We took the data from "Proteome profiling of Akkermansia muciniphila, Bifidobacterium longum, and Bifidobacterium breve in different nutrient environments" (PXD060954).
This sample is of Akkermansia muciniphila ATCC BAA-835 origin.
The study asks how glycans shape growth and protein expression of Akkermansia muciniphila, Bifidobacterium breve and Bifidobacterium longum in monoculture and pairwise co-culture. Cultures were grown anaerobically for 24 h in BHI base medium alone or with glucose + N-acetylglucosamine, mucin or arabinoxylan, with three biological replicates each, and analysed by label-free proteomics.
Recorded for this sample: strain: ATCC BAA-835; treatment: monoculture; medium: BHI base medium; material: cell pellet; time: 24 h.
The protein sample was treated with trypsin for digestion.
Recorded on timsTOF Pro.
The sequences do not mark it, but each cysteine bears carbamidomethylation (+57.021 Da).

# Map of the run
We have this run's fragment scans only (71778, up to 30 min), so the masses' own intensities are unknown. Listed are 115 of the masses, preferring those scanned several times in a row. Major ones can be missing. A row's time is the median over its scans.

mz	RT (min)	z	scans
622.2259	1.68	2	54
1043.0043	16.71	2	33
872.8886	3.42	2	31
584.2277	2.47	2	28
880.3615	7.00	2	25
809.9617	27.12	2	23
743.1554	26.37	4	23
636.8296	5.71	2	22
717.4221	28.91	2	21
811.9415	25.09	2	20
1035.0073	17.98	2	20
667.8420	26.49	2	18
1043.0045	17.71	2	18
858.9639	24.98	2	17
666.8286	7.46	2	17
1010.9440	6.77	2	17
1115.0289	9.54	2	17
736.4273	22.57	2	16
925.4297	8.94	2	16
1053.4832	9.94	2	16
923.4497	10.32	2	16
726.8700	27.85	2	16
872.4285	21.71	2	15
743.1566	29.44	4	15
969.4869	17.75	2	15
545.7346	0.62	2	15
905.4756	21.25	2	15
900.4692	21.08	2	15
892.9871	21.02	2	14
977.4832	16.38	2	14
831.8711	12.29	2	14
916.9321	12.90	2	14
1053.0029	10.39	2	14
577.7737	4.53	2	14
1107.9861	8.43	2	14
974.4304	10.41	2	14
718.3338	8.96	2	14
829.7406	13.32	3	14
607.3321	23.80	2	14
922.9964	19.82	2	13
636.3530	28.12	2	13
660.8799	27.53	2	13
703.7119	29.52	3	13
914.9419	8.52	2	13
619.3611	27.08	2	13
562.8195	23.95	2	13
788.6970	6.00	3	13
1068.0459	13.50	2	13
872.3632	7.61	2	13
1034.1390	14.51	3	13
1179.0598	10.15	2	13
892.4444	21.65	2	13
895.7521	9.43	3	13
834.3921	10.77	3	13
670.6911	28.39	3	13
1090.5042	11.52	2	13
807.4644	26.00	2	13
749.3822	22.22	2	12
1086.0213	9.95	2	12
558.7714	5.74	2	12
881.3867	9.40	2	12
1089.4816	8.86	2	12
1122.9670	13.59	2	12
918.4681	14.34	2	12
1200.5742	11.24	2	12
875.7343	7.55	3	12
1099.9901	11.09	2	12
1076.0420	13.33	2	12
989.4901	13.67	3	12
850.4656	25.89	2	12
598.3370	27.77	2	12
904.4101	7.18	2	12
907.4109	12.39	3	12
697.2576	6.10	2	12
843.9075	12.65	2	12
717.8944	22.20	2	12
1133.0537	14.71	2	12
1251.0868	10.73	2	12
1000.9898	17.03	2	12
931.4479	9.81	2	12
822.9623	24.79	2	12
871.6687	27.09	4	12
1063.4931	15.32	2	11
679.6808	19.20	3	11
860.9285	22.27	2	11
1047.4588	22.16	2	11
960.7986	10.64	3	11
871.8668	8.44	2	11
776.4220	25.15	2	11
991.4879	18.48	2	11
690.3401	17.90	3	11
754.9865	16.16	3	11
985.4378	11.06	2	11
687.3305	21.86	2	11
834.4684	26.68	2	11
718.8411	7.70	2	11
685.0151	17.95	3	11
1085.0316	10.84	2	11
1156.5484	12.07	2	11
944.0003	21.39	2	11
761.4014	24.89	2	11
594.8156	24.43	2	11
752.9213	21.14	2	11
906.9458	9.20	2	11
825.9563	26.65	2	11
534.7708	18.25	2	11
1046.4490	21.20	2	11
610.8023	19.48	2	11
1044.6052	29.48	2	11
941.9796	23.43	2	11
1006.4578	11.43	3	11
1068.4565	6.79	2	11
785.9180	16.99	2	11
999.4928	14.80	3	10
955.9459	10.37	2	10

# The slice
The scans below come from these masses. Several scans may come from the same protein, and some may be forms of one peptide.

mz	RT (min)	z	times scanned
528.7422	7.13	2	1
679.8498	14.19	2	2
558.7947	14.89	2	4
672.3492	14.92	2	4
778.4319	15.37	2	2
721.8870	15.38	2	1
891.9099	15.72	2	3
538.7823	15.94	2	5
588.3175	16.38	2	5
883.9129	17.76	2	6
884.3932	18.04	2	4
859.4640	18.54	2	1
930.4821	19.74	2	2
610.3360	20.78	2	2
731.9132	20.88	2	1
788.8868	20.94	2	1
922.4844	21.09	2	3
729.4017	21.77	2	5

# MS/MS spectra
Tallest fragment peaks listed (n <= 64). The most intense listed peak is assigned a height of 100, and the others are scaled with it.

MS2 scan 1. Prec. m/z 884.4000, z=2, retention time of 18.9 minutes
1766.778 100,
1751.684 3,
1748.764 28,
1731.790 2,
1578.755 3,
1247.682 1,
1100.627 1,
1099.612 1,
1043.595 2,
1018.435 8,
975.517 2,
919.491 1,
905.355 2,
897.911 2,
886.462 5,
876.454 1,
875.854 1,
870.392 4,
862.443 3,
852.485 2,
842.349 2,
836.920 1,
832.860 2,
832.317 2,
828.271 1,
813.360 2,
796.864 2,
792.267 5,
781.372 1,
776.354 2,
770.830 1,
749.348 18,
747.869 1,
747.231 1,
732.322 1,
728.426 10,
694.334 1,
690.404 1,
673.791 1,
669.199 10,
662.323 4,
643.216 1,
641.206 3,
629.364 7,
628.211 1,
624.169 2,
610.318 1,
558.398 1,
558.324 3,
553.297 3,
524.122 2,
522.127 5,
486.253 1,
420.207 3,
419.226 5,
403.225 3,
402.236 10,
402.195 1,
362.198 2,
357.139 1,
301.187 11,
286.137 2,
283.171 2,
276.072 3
Assigned peaks: y3 +PGK = 301.187; y4 +T = 402.236; y6 +GV = 558.324; y7 +A = 629.364; y8 +V = 728.426; y12 = 1099.612; b4 = 522.127; b5 +F = 669.199; a5 = 641.206
Suggested sequence: N(+0.98)CMDFGTNVVAGVTPGK [85%]
Source protein: Succinate--CoA ligase [ADP-forming] subunit alpha (sucD, B2UMH4)

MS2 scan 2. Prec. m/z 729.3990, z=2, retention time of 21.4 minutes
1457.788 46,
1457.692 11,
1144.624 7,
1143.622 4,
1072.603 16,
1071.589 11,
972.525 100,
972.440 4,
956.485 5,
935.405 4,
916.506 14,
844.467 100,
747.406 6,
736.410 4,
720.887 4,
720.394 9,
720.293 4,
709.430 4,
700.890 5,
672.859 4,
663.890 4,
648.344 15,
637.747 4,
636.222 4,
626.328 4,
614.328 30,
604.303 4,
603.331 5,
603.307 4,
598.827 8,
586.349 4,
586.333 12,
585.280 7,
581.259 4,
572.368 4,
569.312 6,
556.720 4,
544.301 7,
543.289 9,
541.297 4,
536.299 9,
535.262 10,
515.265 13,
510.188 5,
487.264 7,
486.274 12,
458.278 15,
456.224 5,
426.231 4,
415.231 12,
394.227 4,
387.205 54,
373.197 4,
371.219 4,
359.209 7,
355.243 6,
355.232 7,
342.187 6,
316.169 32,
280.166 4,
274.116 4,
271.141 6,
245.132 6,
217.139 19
Assigned peaks: y4 = 535.262; y5 +L = 648.344; y6 +V = 747.406; y7 +P = 844.467; y9 +GA = 972.525; y10 +V = 1071.589; y10^2+ = 536.299; y13^2+ +LAA = 663.890; b2 +ML = 245.132; b3 +A = 316.169; b4 +A = 387.205; b5 +V = 486.274; b6 +G = 543.289; b7 +A = 614.328; y12-NH3^2+ = 598.827; a2 = 217.139; a4 = 359.209; a5 = 458.278; a7 = 586.333; p-H2O^2+ = 720.394; p-NH3^2+ = 720.887; p = 1457.788; internal LAAV = 355.232
Suggested sequence: MLAAVGAPVLSLCR [99%]
Source protein: Pseudouridine synthase (Amuc_1442, B2UKZ1)

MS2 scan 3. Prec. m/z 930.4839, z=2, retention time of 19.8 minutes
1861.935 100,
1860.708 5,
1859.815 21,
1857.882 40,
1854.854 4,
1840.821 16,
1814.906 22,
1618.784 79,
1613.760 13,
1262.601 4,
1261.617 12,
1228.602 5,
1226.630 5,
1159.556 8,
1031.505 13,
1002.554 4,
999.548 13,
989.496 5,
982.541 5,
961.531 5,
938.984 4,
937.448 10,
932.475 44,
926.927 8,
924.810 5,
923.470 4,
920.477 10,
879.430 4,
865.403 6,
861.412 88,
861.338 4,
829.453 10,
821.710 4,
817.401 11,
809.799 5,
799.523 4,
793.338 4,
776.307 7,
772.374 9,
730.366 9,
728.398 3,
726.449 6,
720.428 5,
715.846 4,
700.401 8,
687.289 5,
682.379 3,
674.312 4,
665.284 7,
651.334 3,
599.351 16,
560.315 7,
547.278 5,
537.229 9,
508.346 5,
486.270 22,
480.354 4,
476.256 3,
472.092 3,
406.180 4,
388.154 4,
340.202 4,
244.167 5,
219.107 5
Assigned peaks: y4 = 537.229; y5 +Q = 665.284; y7 +PV = 861.412; y9 +GI = 1031.505; y11 +TE = 1261.617; y14^2+ +VCI = 817.401; b4 = 486.270; b5 +I = 599.351; b6 +T = 700.401; b7 +E = 829.453; b9 +GI = 999.548; b6-H2O = 682.379
Suggested sequence: LIVCITEGIPVQDM(+15.99)QK [99%]
Source protein: Succinate--CoA ligase [ADP-forming] subunit alpha (sucD, B2UMH4)

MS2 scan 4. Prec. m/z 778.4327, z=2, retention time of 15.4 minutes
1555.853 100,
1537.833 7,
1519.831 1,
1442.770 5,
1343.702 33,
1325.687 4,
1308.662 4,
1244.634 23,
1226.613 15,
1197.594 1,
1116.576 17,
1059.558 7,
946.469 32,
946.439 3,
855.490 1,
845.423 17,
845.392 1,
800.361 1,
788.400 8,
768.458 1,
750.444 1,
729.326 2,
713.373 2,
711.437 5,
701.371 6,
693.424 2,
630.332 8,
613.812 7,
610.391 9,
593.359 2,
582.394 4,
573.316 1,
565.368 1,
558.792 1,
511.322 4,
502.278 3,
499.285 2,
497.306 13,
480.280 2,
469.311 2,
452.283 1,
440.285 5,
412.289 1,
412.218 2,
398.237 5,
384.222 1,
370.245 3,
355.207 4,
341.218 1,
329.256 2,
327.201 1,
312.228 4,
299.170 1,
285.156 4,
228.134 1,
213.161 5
Assigned peaks: y3 +HAK = 355.207; y4 +F = 502.278; y5 +A = 573.316; y6 +G = 630.332; y7 +A = 701.371; y8 +S = 788.400; y9 +G = 845.423; y10 +T = 946.469; y11 +I = 1059.558; y12 +G = 1116.576; y12^2+ = 558.792; y13 +Q = 1244.634; y14 +V = 1343.702; y15 +V = 1442.770; b2 +LV = 213.161; b3 +V = 312.228; b4 +Q = 440.285; b5 +G = 497.306; b6 +I = 610.391; b7 +T = 711.437; b8 +G = 768.458; b9 +S = 855.490; y13-H2O = 1226.613; y13-H2O^2+ = 613.812; y14-H2O = 1325.687; y15-NH3^2+ = 713.373; b5-NH3 = 480.280; b6-NH3 = 593.359; b7-H2O = 693.424; b8-H2O = 750.444; a4 = 412.289; a5 = 469.311; a6 = 582.394; p = 1555.853; internal VQ = 228.134; internal VQG = 285.156; internal QGI = 299.170; internal VVQ = 327.201; internal VVQG = 384.222; internal VQGI = 398.237
Suggested sequence: LVVQGITGSAGAFHAK [99%]
Source protein: Succinate--CoA ligase [ADP-forming] subunit alpha (sucD, B2UMH4)

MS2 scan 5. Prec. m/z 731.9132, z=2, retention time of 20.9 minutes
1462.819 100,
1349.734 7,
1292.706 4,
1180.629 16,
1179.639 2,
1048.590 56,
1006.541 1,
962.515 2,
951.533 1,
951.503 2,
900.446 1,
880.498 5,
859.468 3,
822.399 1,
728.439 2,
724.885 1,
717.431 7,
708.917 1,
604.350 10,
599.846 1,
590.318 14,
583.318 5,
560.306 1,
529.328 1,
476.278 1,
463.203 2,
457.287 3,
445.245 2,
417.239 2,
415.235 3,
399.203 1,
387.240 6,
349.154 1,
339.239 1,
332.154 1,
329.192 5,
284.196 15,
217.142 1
Assigned peaks: y3 +PGR = 329.192; y4 +K = 457.287; y5 +F = 604.350; y6 +I = 717.431; y7 +Y = 880.498; y8 +A = 951.533; y8^2+ = 476.278; y9 +P = 1048.590; y10 +M = 1179.639; y10^2+ = 590.318; y11 +I = 1292.706; y12 +G = 1349.734; b3 +IGI = 284.196; b4 +M = 415.235; b6 +PA = 583.318; b8 +YI = 859.468; b9 +F = 1006.541; a4 = 387.240; p = 1462.819; internal GIMP = 399.203; internal PAYI = 445.245
Suggested sequence: IGIMPAYIFKPGR [99%]
Source protein: Succinate--CoA ligase [ADP-forming] subunit alpha (sucD, B2UMH4)

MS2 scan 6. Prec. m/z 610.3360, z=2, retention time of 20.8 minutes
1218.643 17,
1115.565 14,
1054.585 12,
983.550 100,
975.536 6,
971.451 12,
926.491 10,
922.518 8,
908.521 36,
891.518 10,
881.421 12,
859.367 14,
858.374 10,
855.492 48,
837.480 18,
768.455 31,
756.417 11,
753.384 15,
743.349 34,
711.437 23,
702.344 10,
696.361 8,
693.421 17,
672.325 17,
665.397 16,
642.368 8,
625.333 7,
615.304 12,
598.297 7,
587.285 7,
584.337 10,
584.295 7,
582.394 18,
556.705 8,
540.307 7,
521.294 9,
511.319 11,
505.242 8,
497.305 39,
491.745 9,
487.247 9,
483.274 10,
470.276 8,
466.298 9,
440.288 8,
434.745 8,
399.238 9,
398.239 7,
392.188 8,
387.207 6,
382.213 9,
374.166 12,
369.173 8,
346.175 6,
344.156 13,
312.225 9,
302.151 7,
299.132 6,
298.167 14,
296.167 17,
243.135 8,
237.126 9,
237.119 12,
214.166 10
Compared with scan 4, the neutral mass is about 336.19 Da lighter. The peaks in common include scan 4's b3, b4, b5, b7, b8 and b9. Shifted by that mass: that scan's y5 to 237.126 (y2 here).
Assigned peaks: y2 +AF = 237.126; b3 +LVV = 312.225; b4 +Q = 440.288; b5 +G = 497.305; b7 +IT = 711.437; b8 +G = 768.455; b9 +S = 855.492; b11 +AG = 983.550; b12 +A = 1054.585; b7-H2O = 693.421; b9-H2O = 837.480; b10-H2O = 908.521; internal VQGI = 398.239
Suggested sequence: LVVQGITGSAGAF [99%]
Source protein: Succinate--CoA ligase [ADP-forming] subunit alpha (sucD, B2UMH4)

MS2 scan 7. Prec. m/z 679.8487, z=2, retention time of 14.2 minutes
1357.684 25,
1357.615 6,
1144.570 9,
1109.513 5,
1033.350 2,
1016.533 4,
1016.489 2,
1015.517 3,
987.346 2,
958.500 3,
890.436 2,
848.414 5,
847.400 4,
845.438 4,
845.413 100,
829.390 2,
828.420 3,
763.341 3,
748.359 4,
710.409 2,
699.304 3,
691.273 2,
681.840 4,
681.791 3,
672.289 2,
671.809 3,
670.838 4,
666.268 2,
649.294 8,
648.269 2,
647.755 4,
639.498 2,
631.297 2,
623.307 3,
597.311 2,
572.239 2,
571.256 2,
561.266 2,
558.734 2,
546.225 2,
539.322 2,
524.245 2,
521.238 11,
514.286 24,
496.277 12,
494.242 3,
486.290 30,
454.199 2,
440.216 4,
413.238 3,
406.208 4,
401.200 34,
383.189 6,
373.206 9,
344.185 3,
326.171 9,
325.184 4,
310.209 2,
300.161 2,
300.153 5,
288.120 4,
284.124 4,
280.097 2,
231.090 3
Assigned peaks: y3 +MQK = 406.208; y4 +D = 521.238; y5 +Q = 649.294; y6 +V = 748.359; y7 +P = 845.413; y8 +I = 958.500; y9 +G = 1015.517; y10 +E = 1144.570; y11^2+ +T = 623.307; b3 +ITE = 344.185; b4 +G = 401.200; b5 +I = 514.286; b7 +PV = 710.409; b3-H2O = 326.171; b4-H2O = 383.189; b5-H2O = 496.277; a4 = 373.206; a5 = 486.290; p-H2O^2+ = 670.838; internal EGI = 300.153; internal IPV = 310.209; internal PVQ = 325.184; internal PVQDMQ = 699.304
Suggested sequence: ITEGIPVQDMQK [99%]
Source protein: Succinate--CoA ligase [ADP-forming] subunit alpha (sucD, B2UMH4)

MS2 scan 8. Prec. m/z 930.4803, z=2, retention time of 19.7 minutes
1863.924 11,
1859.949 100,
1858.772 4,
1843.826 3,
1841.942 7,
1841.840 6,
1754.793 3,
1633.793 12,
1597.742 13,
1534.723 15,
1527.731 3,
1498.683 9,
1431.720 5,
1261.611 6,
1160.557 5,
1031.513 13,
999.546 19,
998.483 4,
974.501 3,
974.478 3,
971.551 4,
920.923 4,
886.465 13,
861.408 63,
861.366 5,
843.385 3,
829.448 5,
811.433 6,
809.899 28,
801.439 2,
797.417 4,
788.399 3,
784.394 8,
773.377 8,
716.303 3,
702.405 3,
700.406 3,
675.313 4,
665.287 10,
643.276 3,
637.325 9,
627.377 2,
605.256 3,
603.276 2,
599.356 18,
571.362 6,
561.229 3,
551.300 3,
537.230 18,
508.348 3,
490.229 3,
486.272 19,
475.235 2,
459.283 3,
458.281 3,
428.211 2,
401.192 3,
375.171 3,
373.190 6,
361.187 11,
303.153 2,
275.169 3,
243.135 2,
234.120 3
The same precursor as scan 3 and at about the same time. Shared peaks include that scan's b6, b7, b9, y4, y5, y7, y9 and y11.
Assigned peaks: y2 +QK = 275.169; y4 +DM(+15.99) = 537.230; y5 +Q = 665.287; y7 +PV = 861.408; y8 +I = 974.501; y9 +G = 1031.513; y10 +E = 1160.557; y11 +T = 1261.611; y13 +CI = 1534.723; y14 +V = 1633.793; b4 = 486.272; b5 +I = 599.356; b6 +T = 700.406; b7 +E = 829.448; b8 +G = 886.465; b9 +I = 999.546; y7-CH4SO = 797.417; b7-H2O = 811.433; a4 = 458.281; a5 = 571.362; a9 = 971.551; p = 1859.949; internal IVC = 373.190; internal CIT = 375.171
Suggested sequence: LIVCITEGIPVQDM(+15.99)QK [99%]
Source protein: Succinate--CoA ligase [ADP-forming] subunit alpha (sucD, B2UMH4)

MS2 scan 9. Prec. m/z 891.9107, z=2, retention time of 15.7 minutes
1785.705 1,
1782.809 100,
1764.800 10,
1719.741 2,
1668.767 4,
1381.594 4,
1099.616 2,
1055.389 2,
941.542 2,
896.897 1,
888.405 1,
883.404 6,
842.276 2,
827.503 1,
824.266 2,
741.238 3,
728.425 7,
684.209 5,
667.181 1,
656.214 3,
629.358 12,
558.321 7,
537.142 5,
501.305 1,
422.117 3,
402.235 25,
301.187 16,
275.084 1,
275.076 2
Compared with scan 1, this peptide measures about 15.02 Da heavier. Recurring here: scan 1's y3, y4, y6, y7, y8 and y12. Shifted by that mass: scan 1's b4 to 537.142, b5 to 684.209.
Assigned peaks: y3 +PGK = 301.187; y4 +T = 402.235; y5 +V = 501.305; y6 +G = 558.321; y7 +A = 629.358; y8 +V = 728.425; y9 +V = 827.503; y10 +N = 941.542; y12 +GT = 1099.616; y16 = 1668.767; b2 +NC = 275.084; b3 +M(+15.99) = 422.117; b4 +D = 537.142; b5 +F = 684.209; b6 +G = 741.238; b7 +T = 842.276; b9 +NV = 1055.389; b13 = 1381.594; b5-NH3 = 667.181; b7-H2O = 824.266; a5 = 656.214; p-NH3^2+ = 883.404; p = 1782.809
Suggested sequence: NCM(+15.99)DFGTNVVAGVTPGK [99%]
Source protein: Succinate--CoA ligase [ADP-forming] subunit alpha (sucD, B2UMH4)

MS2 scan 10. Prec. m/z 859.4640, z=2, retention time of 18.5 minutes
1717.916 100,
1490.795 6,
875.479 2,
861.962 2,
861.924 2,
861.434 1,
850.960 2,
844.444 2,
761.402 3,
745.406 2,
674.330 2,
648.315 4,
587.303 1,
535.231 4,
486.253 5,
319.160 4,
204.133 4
Assigned peaks: y2 +GK = 204.133; y3 +D = 319.160; y5 +TD = 535.231; y6 +L = 648.315; y7 +L = 761.402; y14^2+ = 745.406; b4 = 486.253; b5 +T = 587.303; b6 +S = 674.330; b8 +GL = 844.444; p = 1717.916
Suggested sequence: LDKETSGLLLLTDDGK [85%]; LDKETSGLLLITDDGK [15%]
I/L variants: identical fragment masses.
Source protein: Pseudouridine synthase (Amuc_1442, B2UKZ1)

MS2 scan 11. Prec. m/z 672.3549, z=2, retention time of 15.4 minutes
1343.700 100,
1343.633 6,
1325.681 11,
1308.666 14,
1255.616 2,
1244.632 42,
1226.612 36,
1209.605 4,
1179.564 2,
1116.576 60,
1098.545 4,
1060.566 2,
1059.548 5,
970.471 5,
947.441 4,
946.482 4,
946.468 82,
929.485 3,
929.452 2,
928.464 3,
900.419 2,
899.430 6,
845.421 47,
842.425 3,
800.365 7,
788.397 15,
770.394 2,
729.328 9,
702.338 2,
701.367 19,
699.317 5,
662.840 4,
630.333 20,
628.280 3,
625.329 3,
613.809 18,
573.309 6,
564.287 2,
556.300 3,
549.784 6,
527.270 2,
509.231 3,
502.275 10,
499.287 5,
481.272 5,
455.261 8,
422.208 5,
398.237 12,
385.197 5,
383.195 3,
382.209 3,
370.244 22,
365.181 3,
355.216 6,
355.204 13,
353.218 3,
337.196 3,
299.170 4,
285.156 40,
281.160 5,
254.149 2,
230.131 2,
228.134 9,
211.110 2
Relative to scan 4, the neutral mass is about 212.16 Da lighter. The peaks in common include scan 4's y6, y7, y8, y9, y10, y11, y12 and y13. Shifted by that mass: that scan's b4 to 228.134 (b2 here), b5 to 285.156 (b3 here), b6 to 398.237 (b4 here), b7 to 499.287 (b5 here), b8 to 556.300 (b6 here).
Assigned peaks: y3 +HAK = 355.204; y4 +F = 502.275; y5 +A = 573.309; y6 +G = 630.333; y7 +A = 701.367; y8 +S = 788.397; y9 +G = 845.421; y10 +T = 946.468; y11 +I = 1059.548; y12 +G = 1116.576; y13 +Q = 1244.632; b2 +VQ = 228.134; b3 +G = 285.156; b4 +I = 398.237; b5 +T = 499.287; b6 +G = 556.300; b10 = 842.425; y3-H2O = 337.196; y8-H2O = 770.394; y10-H2O = 928.464; y10-NH3 = 929.452; y12-H2O = 1098.545; y12-H2O^2+ = 549.784; y13-H2O = 1226.612; y13-H2O^2+ = 613.809; b2-NH3 = 211.110; b5-H2O = 481.272; b7-H2O = 625.329; b13-H2O = 1179.564; a4 = 370.244; p = 1343.700; internal QGI = 299.170
Suggested sequence: VQGITGSAGAFHAK [99%]
Source protein: Succinate--CoA ligase [ADP-forming] subunit alpha (sucD, B2UMH4)

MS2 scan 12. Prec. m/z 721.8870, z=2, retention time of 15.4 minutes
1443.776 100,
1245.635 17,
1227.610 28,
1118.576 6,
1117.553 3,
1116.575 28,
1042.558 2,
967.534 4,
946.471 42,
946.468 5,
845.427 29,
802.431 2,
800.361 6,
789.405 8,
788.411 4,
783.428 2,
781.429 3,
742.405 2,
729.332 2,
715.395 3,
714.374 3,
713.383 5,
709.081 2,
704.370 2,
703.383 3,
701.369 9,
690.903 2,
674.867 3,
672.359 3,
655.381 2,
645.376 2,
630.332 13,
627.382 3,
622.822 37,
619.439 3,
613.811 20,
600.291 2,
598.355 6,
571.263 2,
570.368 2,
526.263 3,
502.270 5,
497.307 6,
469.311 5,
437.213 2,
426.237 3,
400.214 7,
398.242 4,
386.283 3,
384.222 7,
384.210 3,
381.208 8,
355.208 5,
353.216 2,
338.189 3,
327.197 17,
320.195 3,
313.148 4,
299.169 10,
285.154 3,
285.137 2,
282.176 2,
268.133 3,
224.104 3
Against scan 11, this peptide measures about 99.06 Da heavier. Recurring here: that scan's y3, y4, y6, y7, y8, y9, y10 and y12. Moved by the same mass: scan 11's b2 to 327.197 (b3 here), b3 to 384.222 (b4 here), b4 to 497.307 (b5 here), b5 to 598.355 (b6 here), b6 to 655.381 (b7 here).
Assigned peaks: y3 +HAK = 355.208; y4 +F = 502.270; y6 +GA = 630.332; y7 +A = 701.369; y8 +S = 788.411; y9 +G = 845.427; y10 +T = 946.471; y12 +GI = 1116.575; y13^2+ +Q = 622.822; y14^2+ +V = 672.359; b3 +VVQ = 327.197; b4 +G = 384.222; b5 +I = 497.307; b6 +T = 598.355; b7 +G = 655.381; b8 +S = 742.405; y3-NH3 = 338.189; y13-NH3 = 1227.610; y13-H2O^2+ = 613.811; a5 = 469.311; a7 = 627.382; p-NH3^2+ = 713.383; internal VQG = 285.154; internal QGI = 299.169; internal VQGI = 398.242
Suggested sequence: VVQGITGSAGAFHAK [99%]
Source protein: Succinate--CoA ligase [ADP-forming] subunit alpha (sucD, B2UMH4)

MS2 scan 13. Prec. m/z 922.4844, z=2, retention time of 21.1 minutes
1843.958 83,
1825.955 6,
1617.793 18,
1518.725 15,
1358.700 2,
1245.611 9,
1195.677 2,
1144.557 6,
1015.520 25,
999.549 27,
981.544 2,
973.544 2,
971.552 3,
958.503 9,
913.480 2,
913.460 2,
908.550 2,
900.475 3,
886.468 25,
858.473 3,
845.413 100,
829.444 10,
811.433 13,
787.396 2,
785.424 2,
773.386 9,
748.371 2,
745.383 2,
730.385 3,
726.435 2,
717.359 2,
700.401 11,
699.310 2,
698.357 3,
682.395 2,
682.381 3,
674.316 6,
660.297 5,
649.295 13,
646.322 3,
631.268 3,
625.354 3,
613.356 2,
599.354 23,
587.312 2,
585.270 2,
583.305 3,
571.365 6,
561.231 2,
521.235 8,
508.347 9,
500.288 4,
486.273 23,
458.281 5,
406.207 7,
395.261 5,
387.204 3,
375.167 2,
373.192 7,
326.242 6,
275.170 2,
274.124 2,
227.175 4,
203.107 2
Relative to scan 8, the neutral mass is about 15.99 Da lighter. The peaks in common include scan 8's b4, b5, b6, b7, b8, b9 and y2. Moved by the same mass: that scan's y4 to 521.235, y5 to 649.295, y7 to 845.413, y8 to 958.503, y9 to 1015.520.
Assigned peaks: y2 +QK = 275.170; y3 +M = 406.207; y4 +D = 521.235; y5 +Q = 649.295; y6 +V = 748.371; y7 +P = 845.413; y8 +I = 958.503; y9 +G = 1015.520; y10 +E = 1144.557; y11 +T = 1245.611; y12 +I = 1358.700; y13 +C = 1518.725; y14 +V = 1617.793; b2 +LI = 227.175; b3 +V = 326.242; b4 +C = 486.273; b5 +I = 599.354; b6 +T = 700.401; b7 +E = 829.444; b8 +G = 886.468; b9 +I = 999.549; b11 +PV = 1195.677; b6-H2O = 682.395; b7-H2O = 811.433; b9-H2O = 981.544; a4 = 458.281; a5 = 571.365; a8 = 858.473; a9 = 971.552; p-H2O^2+ = 913.480; p = 1843.958; internal CIT = 375.167; internal PVQDMQ = 699.310
Suggested sequence: LIVCITEGIPVQDMQK [99%]
Source protein: Succinate--CoA ligase [ADP-forming] subunit alpha (sucD, B2UMH4)

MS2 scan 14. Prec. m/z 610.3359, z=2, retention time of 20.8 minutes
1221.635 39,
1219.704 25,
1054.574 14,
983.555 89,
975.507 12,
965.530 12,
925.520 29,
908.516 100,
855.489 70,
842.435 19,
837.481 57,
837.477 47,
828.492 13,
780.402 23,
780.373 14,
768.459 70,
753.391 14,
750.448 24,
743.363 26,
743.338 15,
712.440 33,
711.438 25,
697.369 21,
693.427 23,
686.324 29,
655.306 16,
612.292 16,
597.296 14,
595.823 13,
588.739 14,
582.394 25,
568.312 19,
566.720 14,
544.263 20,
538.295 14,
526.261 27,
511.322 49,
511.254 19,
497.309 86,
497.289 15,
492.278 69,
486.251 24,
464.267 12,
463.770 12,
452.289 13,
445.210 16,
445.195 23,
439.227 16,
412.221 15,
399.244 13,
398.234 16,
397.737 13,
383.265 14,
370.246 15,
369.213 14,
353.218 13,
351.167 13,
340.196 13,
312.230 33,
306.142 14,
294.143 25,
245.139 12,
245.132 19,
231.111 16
The same precursor as scan 6 and at about the same time. Recurring here: that scan's b3, b5, b7, b8, b9, b11 and b12.
Assigned peaks: y3 +GAF = 294.143; y9 = 780.402; b3 +LVV = 312.230; b5 +QG = 497.309; b7 +IT = 711.438; b8 +G = 768.459; b9 +S = 855.489; b11 +AG = 983.555; b12 +A = 1054.574; b7-H2O = 693.427; b8-H2O = 750.448; b9-H2O = 837.481; b10-H2O = 908.516; b11-H2O = 965.530
Suggested sequence: LVVQGITGSAGAF [99%]
Source protein: Succinate--CoA ligase [ADP-forming] subunit alpha (sucD, B2UMH4)

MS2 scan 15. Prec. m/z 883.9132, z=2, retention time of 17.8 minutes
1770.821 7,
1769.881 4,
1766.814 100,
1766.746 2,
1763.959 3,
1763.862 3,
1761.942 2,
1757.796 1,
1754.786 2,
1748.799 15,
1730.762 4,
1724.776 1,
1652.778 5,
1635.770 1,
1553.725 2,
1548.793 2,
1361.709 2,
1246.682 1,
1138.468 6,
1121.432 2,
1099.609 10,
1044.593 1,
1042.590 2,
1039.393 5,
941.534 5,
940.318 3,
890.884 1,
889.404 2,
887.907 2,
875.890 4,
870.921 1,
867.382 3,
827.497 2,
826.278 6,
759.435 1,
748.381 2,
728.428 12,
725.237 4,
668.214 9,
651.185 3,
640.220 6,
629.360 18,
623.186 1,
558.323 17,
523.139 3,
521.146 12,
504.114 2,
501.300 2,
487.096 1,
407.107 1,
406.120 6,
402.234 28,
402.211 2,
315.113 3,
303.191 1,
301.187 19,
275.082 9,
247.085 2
Compared with scan 1, this peptide measures about 0.97 Da lighter. Shared peaks include that scan's y3, y4, y6, y7, y8 and y12. Shifted by that mass: that scan's b4 to 521.146, b5 to 668.214.
Assigned peaks: y3 +PGK = 301.187; y4 +T = 402.234; y5 +V = 501.300; y6 +G = 558.323; y7 +A = 629.360; y8 +V = 728.428; y9 +V = 827.497; y10 +N = 941.534; y11 +T = 1042.590; y12 +G = 1099.609; y13 +F = 1246.682; y14 +D = 1361.709; y16 +CM = 1652.778; b2 +NC = 275.082; b3 +M = 406.120; b4 +D = 521.146; b5 +F = 668.214; b6 +G = 725.237; b7 +T = 826.278; b8 +N = 940.318; b9 +V = 1039.393; b10 +V = 1138.468; y16-NH3 = 1635.770; b4-NH3 = 504.114; b5-NH3 = 651.185; b10-NH3 = 1121.432; a2 = 247.085; a5 = 640.220; p = 1766.814; internal CMD = 407.107
Suggested sequence: NCMDFGTNVVAGVTPGK [99%]
Source protein: Succinate--CoA ligase [ADP-forming] subunit alpha (sucD, B2UMH4)

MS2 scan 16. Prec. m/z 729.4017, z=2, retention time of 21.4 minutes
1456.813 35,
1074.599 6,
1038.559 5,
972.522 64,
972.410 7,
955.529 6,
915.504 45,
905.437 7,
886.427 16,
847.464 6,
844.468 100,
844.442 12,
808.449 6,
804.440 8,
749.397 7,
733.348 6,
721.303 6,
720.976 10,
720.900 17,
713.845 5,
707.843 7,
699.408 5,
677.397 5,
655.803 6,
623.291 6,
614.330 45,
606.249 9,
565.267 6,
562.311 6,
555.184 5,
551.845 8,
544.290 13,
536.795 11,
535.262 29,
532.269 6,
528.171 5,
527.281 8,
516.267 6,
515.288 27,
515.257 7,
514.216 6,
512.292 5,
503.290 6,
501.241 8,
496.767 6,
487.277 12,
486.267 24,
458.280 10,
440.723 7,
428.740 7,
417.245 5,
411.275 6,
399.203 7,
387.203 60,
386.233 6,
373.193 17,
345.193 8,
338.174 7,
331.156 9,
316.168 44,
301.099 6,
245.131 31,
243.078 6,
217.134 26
The same precursor as scan 2 and at about the same time. Recurring here: scan 2's b2, b3, b4, b5, b7, y4, y7 and y9.
Assigned peaks: y4 = 535.262; y7 +PVL = 844.468; y8 +A = 915.504; y9 +G = 972.522; b2 +ML = 245.131; b3 +A = 316.168; b4 +A = 387.203; b5 +V = 486.267; b7 +GA = 614.330; a2 = 217.134; a5 = 458.280
Suggested sequence: MLAAVGAPVLSLCR [99%]
Source protein: Pseudouridine synthase (Amuc_1442, B2UKZ1)

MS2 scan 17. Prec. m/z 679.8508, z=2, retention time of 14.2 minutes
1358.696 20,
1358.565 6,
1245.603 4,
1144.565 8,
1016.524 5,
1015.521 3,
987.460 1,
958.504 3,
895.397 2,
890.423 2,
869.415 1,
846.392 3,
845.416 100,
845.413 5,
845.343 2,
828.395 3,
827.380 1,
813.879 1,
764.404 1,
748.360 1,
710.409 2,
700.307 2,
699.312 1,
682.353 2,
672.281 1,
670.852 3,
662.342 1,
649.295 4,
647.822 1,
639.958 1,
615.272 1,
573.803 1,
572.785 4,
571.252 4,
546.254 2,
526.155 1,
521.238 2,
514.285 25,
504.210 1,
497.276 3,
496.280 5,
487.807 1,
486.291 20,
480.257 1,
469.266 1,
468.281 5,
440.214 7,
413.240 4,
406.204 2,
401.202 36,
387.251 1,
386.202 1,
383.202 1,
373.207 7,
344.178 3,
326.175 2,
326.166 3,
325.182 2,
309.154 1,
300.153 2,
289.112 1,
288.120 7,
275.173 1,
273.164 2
Same precursor as scan 7 and at about the same time. Recurring here: scan 7's y3, y4, y5, y6, y7, y8, y9 and y10.
Assigned peaks: y2 +QK = 275.173; y3 +M = 406.204; y4 +D = 521.238; y5 +Q = 649.295; y6 +V = 748.360; y7 +P = 845.416; y8 +I = 958.504; y9 +G = 1015.521; y10 +E = 1144.565; y10^2+ = 572.785; y11 +T = 1245.603; b3 +ITE = 344.178; b4 +G = 401.202; b5 +I = 514.285; b7 +PV = 710.409; y4-NH3 = 504.210; y7-NH3 = 828.395; b3-H2O = 326.175; b5-H2O = 496.280; a4 = 373.207; a5 = 486.291; p-H2O^2+ = 670.852; p = 1358.696; internal TEG = 288.120; internal EGI = 300.153; internal PVQD = 440.214; internal PVQDM = 571.252; internal PVQDMQ = 699.312
Suggested sequence: ITEGIPVQDMQK [99%]
Source protein: Succinate--CoA ligase [ADP-forming] subunit alpha (sucD, B2UMH4)

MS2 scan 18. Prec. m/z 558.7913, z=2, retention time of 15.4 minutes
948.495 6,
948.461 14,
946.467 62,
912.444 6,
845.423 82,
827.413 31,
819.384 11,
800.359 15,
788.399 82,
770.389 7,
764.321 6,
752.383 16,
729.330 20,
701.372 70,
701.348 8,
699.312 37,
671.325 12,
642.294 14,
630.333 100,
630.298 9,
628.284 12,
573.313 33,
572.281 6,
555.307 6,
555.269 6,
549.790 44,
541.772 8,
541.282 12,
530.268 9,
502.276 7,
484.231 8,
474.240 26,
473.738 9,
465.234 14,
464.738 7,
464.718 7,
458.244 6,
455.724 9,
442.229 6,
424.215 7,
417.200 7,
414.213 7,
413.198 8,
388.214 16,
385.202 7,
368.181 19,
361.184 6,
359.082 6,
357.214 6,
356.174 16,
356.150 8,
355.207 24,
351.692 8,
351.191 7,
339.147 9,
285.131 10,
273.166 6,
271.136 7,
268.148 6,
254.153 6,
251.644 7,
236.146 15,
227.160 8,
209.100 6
Against scan 11, this peptide measures about 227.13 Da lighter. The peaks in common include scan 11's y3, y4, y5, y6, y7, y8, y9 and y10.
Assigned peaks: y3 +HAK = 355.207; y4 +F = 502.276; y5 +A = 573.313; y6 +G = 630.333; y7 +A = 701.372; y7^2+ = 351.191; y8 +S = 788.399; y9 +G = 845.423; y10 +T = 946.467; y10^2+ = 473.738; y8-H2O = 770.389; y9-H2O = 827.413; y9-H2O^2+ = 414.213; y10-H2O^2+ = 464.738; b3-H2O = 254.153; p-H2O^2+ = 549.790; internal HA = 209.100; internal FH = 285.131
Suggested sequence: GITGSAGAFHAK [99%]
Source protein: Succinate--CoA ligase [ADP-forming] subunit alpha (sucD, B2UMH4)

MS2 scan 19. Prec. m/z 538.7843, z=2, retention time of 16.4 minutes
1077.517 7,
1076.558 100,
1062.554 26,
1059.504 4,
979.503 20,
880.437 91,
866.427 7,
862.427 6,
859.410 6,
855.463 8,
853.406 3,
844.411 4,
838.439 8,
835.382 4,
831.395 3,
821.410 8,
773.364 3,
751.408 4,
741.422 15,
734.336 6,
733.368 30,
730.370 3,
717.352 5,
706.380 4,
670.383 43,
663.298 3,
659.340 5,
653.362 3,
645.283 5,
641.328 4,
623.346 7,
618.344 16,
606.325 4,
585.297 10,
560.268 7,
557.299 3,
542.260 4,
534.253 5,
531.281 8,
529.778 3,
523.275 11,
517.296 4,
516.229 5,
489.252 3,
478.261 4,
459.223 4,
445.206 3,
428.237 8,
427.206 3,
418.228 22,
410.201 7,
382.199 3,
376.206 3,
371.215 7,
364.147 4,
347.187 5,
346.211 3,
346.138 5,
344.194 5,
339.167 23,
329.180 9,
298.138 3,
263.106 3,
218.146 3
Assigned peaks: y2 +AK = 218.146; y3 +E = 347.187; y4 +A = 418.228; y5 +V = 517.296; y6 +T = 618.344; y7 +D = 733.368; y8 +F = 880.437; y9 +V = 979.503; b3 +PVF = 344.194; b4 +D = 459.223; b5 +T = 560.268; b6 +V = 659.340; b7 +A = 730.370; b8 +E = 859.410; y3-H2O = 329.180; y8-H2O = 862.427; b5-H2O = 542.260; b6-H2O = 641.328; p-H2O^2+ = 529.778; p = 1076.558; internal FDT-H2O = 346.138; internal FDT = 364.147
Suggested sequence: PVFDTVAEAK [99%]
Source protein: Succinate--CoA ligase [ADP-forming] subunit alpha (sucD, B2UMH4)

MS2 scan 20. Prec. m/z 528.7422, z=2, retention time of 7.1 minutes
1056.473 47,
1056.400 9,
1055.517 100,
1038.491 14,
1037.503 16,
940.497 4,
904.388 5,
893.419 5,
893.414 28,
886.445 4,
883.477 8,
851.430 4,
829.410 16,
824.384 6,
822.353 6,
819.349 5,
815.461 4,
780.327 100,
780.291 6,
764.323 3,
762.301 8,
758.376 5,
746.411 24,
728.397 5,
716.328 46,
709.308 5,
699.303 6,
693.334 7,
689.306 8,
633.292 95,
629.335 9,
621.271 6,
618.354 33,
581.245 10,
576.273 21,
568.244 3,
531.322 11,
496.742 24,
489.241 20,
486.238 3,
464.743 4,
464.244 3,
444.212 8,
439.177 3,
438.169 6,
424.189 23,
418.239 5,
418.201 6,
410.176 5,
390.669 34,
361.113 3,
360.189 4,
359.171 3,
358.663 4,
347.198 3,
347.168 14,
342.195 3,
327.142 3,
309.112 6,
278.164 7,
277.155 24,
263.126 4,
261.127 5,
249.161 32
Assigned peaks: y3 +ENR = 418.201; y4 +A = 489.241; y5 +S = 576.273; b4 = 568.244; b5-H2O = 621.271; p-CH4SO^2+ = 496.742; p = 1056.473
Suggested sequence: (+42.01)-M(+15.99)KYSAENR [25%]; M(+15.99)K(+42.01)YSAENR [5%]
Localization is not certain.
Source protein: C4-type zinc ribbon domain-containing protein (CXU09_05510, A0AAP8NMB2), if the peptide is right
Probable co-eluting peptide: DGHQSLAATR/2 at m/z 528.26, with y4 = 418.239; y5 = 531.322; y6 = 618.354; y7 = 746.411; y8 = 883.477; y9 = 940.497

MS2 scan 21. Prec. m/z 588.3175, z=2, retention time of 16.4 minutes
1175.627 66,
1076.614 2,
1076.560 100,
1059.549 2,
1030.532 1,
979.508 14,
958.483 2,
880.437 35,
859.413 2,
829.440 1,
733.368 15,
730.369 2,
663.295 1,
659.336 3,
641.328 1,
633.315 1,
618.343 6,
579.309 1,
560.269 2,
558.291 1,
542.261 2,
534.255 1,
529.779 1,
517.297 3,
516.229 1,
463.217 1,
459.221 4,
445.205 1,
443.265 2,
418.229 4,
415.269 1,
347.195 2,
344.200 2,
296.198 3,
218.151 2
Relative to scan 19, the neutral mass is about 99.07 Da heavier. Shared peaks include that scan's y2, y3, y4, y5, y6, y7, y8 and y9. Shifted by that mass: that scan's b3 to 443.265 (b4 here), b4 to 558.291 (b5 here), b5 to 659.336 (b6 here), b7 to 829.440 (b8 here), b8 to 958.483 (b9 here).
Assigned peaks: y2 +AK = 218.151; y3 +E = 347.195; y4 +A = 418.229; y5 +V = 517.297; y6 +T = 618.343; y7 +D = 733.368; y8 +F = 880.437; y9 +V = 979.508; y10 +P = 1076.560; b3 +VPV = 296.198; b4 +F = 443.265; b5 +D = 558.291; b6 +T = 659.336; b8 +VA = 829.440; b9 +E = 958.483; y10-H2O^2+ = 529.779; b6-H2O = 641.328; a4 = 415.269; p-H2O^2+ = 579.309; p = 1175.627; internal PVFD = 459.221; internal VFDT = 463.217; internal PVFDT = 560.269
Suggested sequence: VPVFDTVAEAK [99%]
Source protein: Succinate--CoA ligase [ADP-forming] subunit alpha (sucD, B2UMH4)

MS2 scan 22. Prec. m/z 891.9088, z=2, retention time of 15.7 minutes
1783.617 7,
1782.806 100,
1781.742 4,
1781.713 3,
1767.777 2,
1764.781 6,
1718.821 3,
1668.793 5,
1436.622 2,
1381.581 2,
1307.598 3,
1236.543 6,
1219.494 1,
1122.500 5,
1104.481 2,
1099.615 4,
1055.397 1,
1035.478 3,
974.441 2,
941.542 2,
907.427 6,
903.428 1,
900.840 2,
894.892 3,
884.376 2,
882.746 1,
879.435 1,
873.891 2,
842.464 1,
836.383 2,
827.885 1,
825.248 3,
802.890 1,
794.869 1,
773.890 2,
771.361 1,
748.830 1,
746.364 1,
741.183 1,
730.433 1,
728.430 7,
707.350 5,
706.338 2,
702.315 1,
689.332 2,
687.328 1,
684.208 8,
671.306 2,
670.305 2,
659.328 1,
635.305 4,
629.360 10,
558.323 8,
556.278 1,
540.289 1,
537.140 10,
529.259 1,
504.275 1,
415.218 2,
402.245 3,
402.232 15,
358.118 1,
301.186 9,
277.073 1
The same precursor as scan 9 and at about the same time. Shared peaks include scan 9's y3, y4, y6, y7, y8, y10, y12 and y16.
Assigned peaks: y3 +PGK = 301.186; y4 +T = 402.232; y6 +GV = 558.323; y7 +A = 629.360; y8 +V = 728.430; y10 +NV = 941.542; y12 +GT = 1099.615; y16 = 1668.793; b4 = 537.140; b5 +F = 684.208; b9 = 1055.397; b13 = 1381.581; y15-NH3^2+ = 746.364; b3-CH4SO = 358.118; b7-NH3 = 825.248; p = 1782.806
Suggested sequence: NCM(+15.99)DFGTNVVAGVTPGK [99%]
Source protein: Succinate--CoA ligase [ADP-forming] subunit alpha (sucD, B2UMH4)

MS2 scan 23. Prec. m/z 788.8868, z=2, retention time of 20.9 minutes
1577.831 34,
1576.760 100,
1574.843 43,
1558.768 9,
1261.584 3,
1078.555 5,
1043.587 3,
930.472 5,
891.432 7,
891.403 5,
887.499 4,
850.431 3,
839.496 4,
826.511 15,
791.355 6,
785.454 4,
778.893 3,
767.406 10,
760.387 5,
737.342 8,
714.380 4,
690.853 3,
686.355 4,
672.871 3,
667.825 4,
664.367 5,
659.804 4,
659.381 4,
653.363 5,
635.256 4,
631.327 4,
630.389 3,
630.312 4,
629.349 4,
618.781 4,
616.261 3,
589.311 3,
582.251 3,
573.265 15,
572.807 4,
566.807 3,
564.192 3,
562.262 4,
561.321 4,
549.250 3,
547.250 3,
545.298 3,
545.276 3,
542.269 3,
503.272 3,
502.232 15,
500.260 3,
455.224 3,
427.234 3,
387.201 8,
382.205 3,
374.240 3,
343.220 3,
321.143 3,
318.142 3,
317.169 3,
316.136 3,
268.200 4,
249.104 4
Assigned peaks: y4 = 374.240; y8 = 760.387; y9 +M = 891.432; y13 = 1261.584; b4 = 387.201; b5 +D = 502.232; b6 +A = 573.265; b7 +I = 686.355; a6 = 545.276
Suggested sequence: PFAADAIMEAADAGVK [85%]
Source protein: Succinate--CoA ligase [ADP-forming] subunit alpha (sucD, B2UMH4)

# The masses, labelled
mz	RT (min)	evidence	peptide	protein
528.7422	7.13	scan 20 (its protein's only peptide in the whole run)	(+42.01)-M(+15.99)KYSAENR (only a guess)	C4-type zinc ribbon domain-containing protein (A0AAP8NMB2), if the peptide is right (rests on one peptide)
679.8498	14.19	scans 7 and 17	ITEGIPVQDMQK	sucD
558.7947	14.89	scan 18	GITGSAGAFHAK	sucD
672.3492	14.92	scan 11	VQGITGSAGAFHAK	sucD
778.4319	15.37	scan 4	LVVQGITGSAGAFHAK	sucD
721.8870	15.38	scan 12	VVQGITGSAGAFHAK	sucD
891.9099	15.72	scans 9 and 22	NCM(+15.99)DFGTNVVAGVTPGK	sucD
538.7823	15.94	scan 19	PVFDTVAEAK	sucD
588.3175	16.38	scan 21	VPVFDTVAEAK	sucD
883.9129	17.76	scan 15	NCMDFGTNVVAGVTPGK	sucD
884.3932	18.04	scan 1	N(+0.98)CMDFGTNVVAGVTPGK	sucD
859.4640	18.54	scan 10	LDKETSGLLLLTDDGK	Pseudouridine synthase (B2UKZ1)
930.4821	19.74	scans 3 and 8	LIVCITEGIPVQDM(+15.99)QK	sucD
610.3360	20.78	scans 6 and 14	LVVQGITGSAGAF	sucD
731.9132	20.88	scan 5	IGIMPAYIFKPGR	sucD
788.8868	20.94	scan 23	PFAADAIMEAADAGVK	sucD
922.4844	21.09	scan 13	LIVCITEGIPVQDMQK	sucD
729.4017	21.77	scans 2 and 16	MLAAVGAPVLSLCR	Pseudouridine synthase (B2UKZ1)

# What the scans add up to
- Scans 1, 3, 4, 5, 6, 7, 8, 9, 11, 12, 13, 14, 15, 17, 18, 19, 21, 22 and 23: 12 peptides of Succinate--CoA ligase [ADP-forming] subunit alpha (sucD, B2UMH4). These scans cover residues 11-43, 52-62, 77-108 and 137-149 of its 295 residues.
- Scans 2, 10 and 16: 2 peptides of Pseudouridine synthase (Amuc_1442, B2UKZ1). These scans cover residues 102-117 and 191-204 of its 230 residues.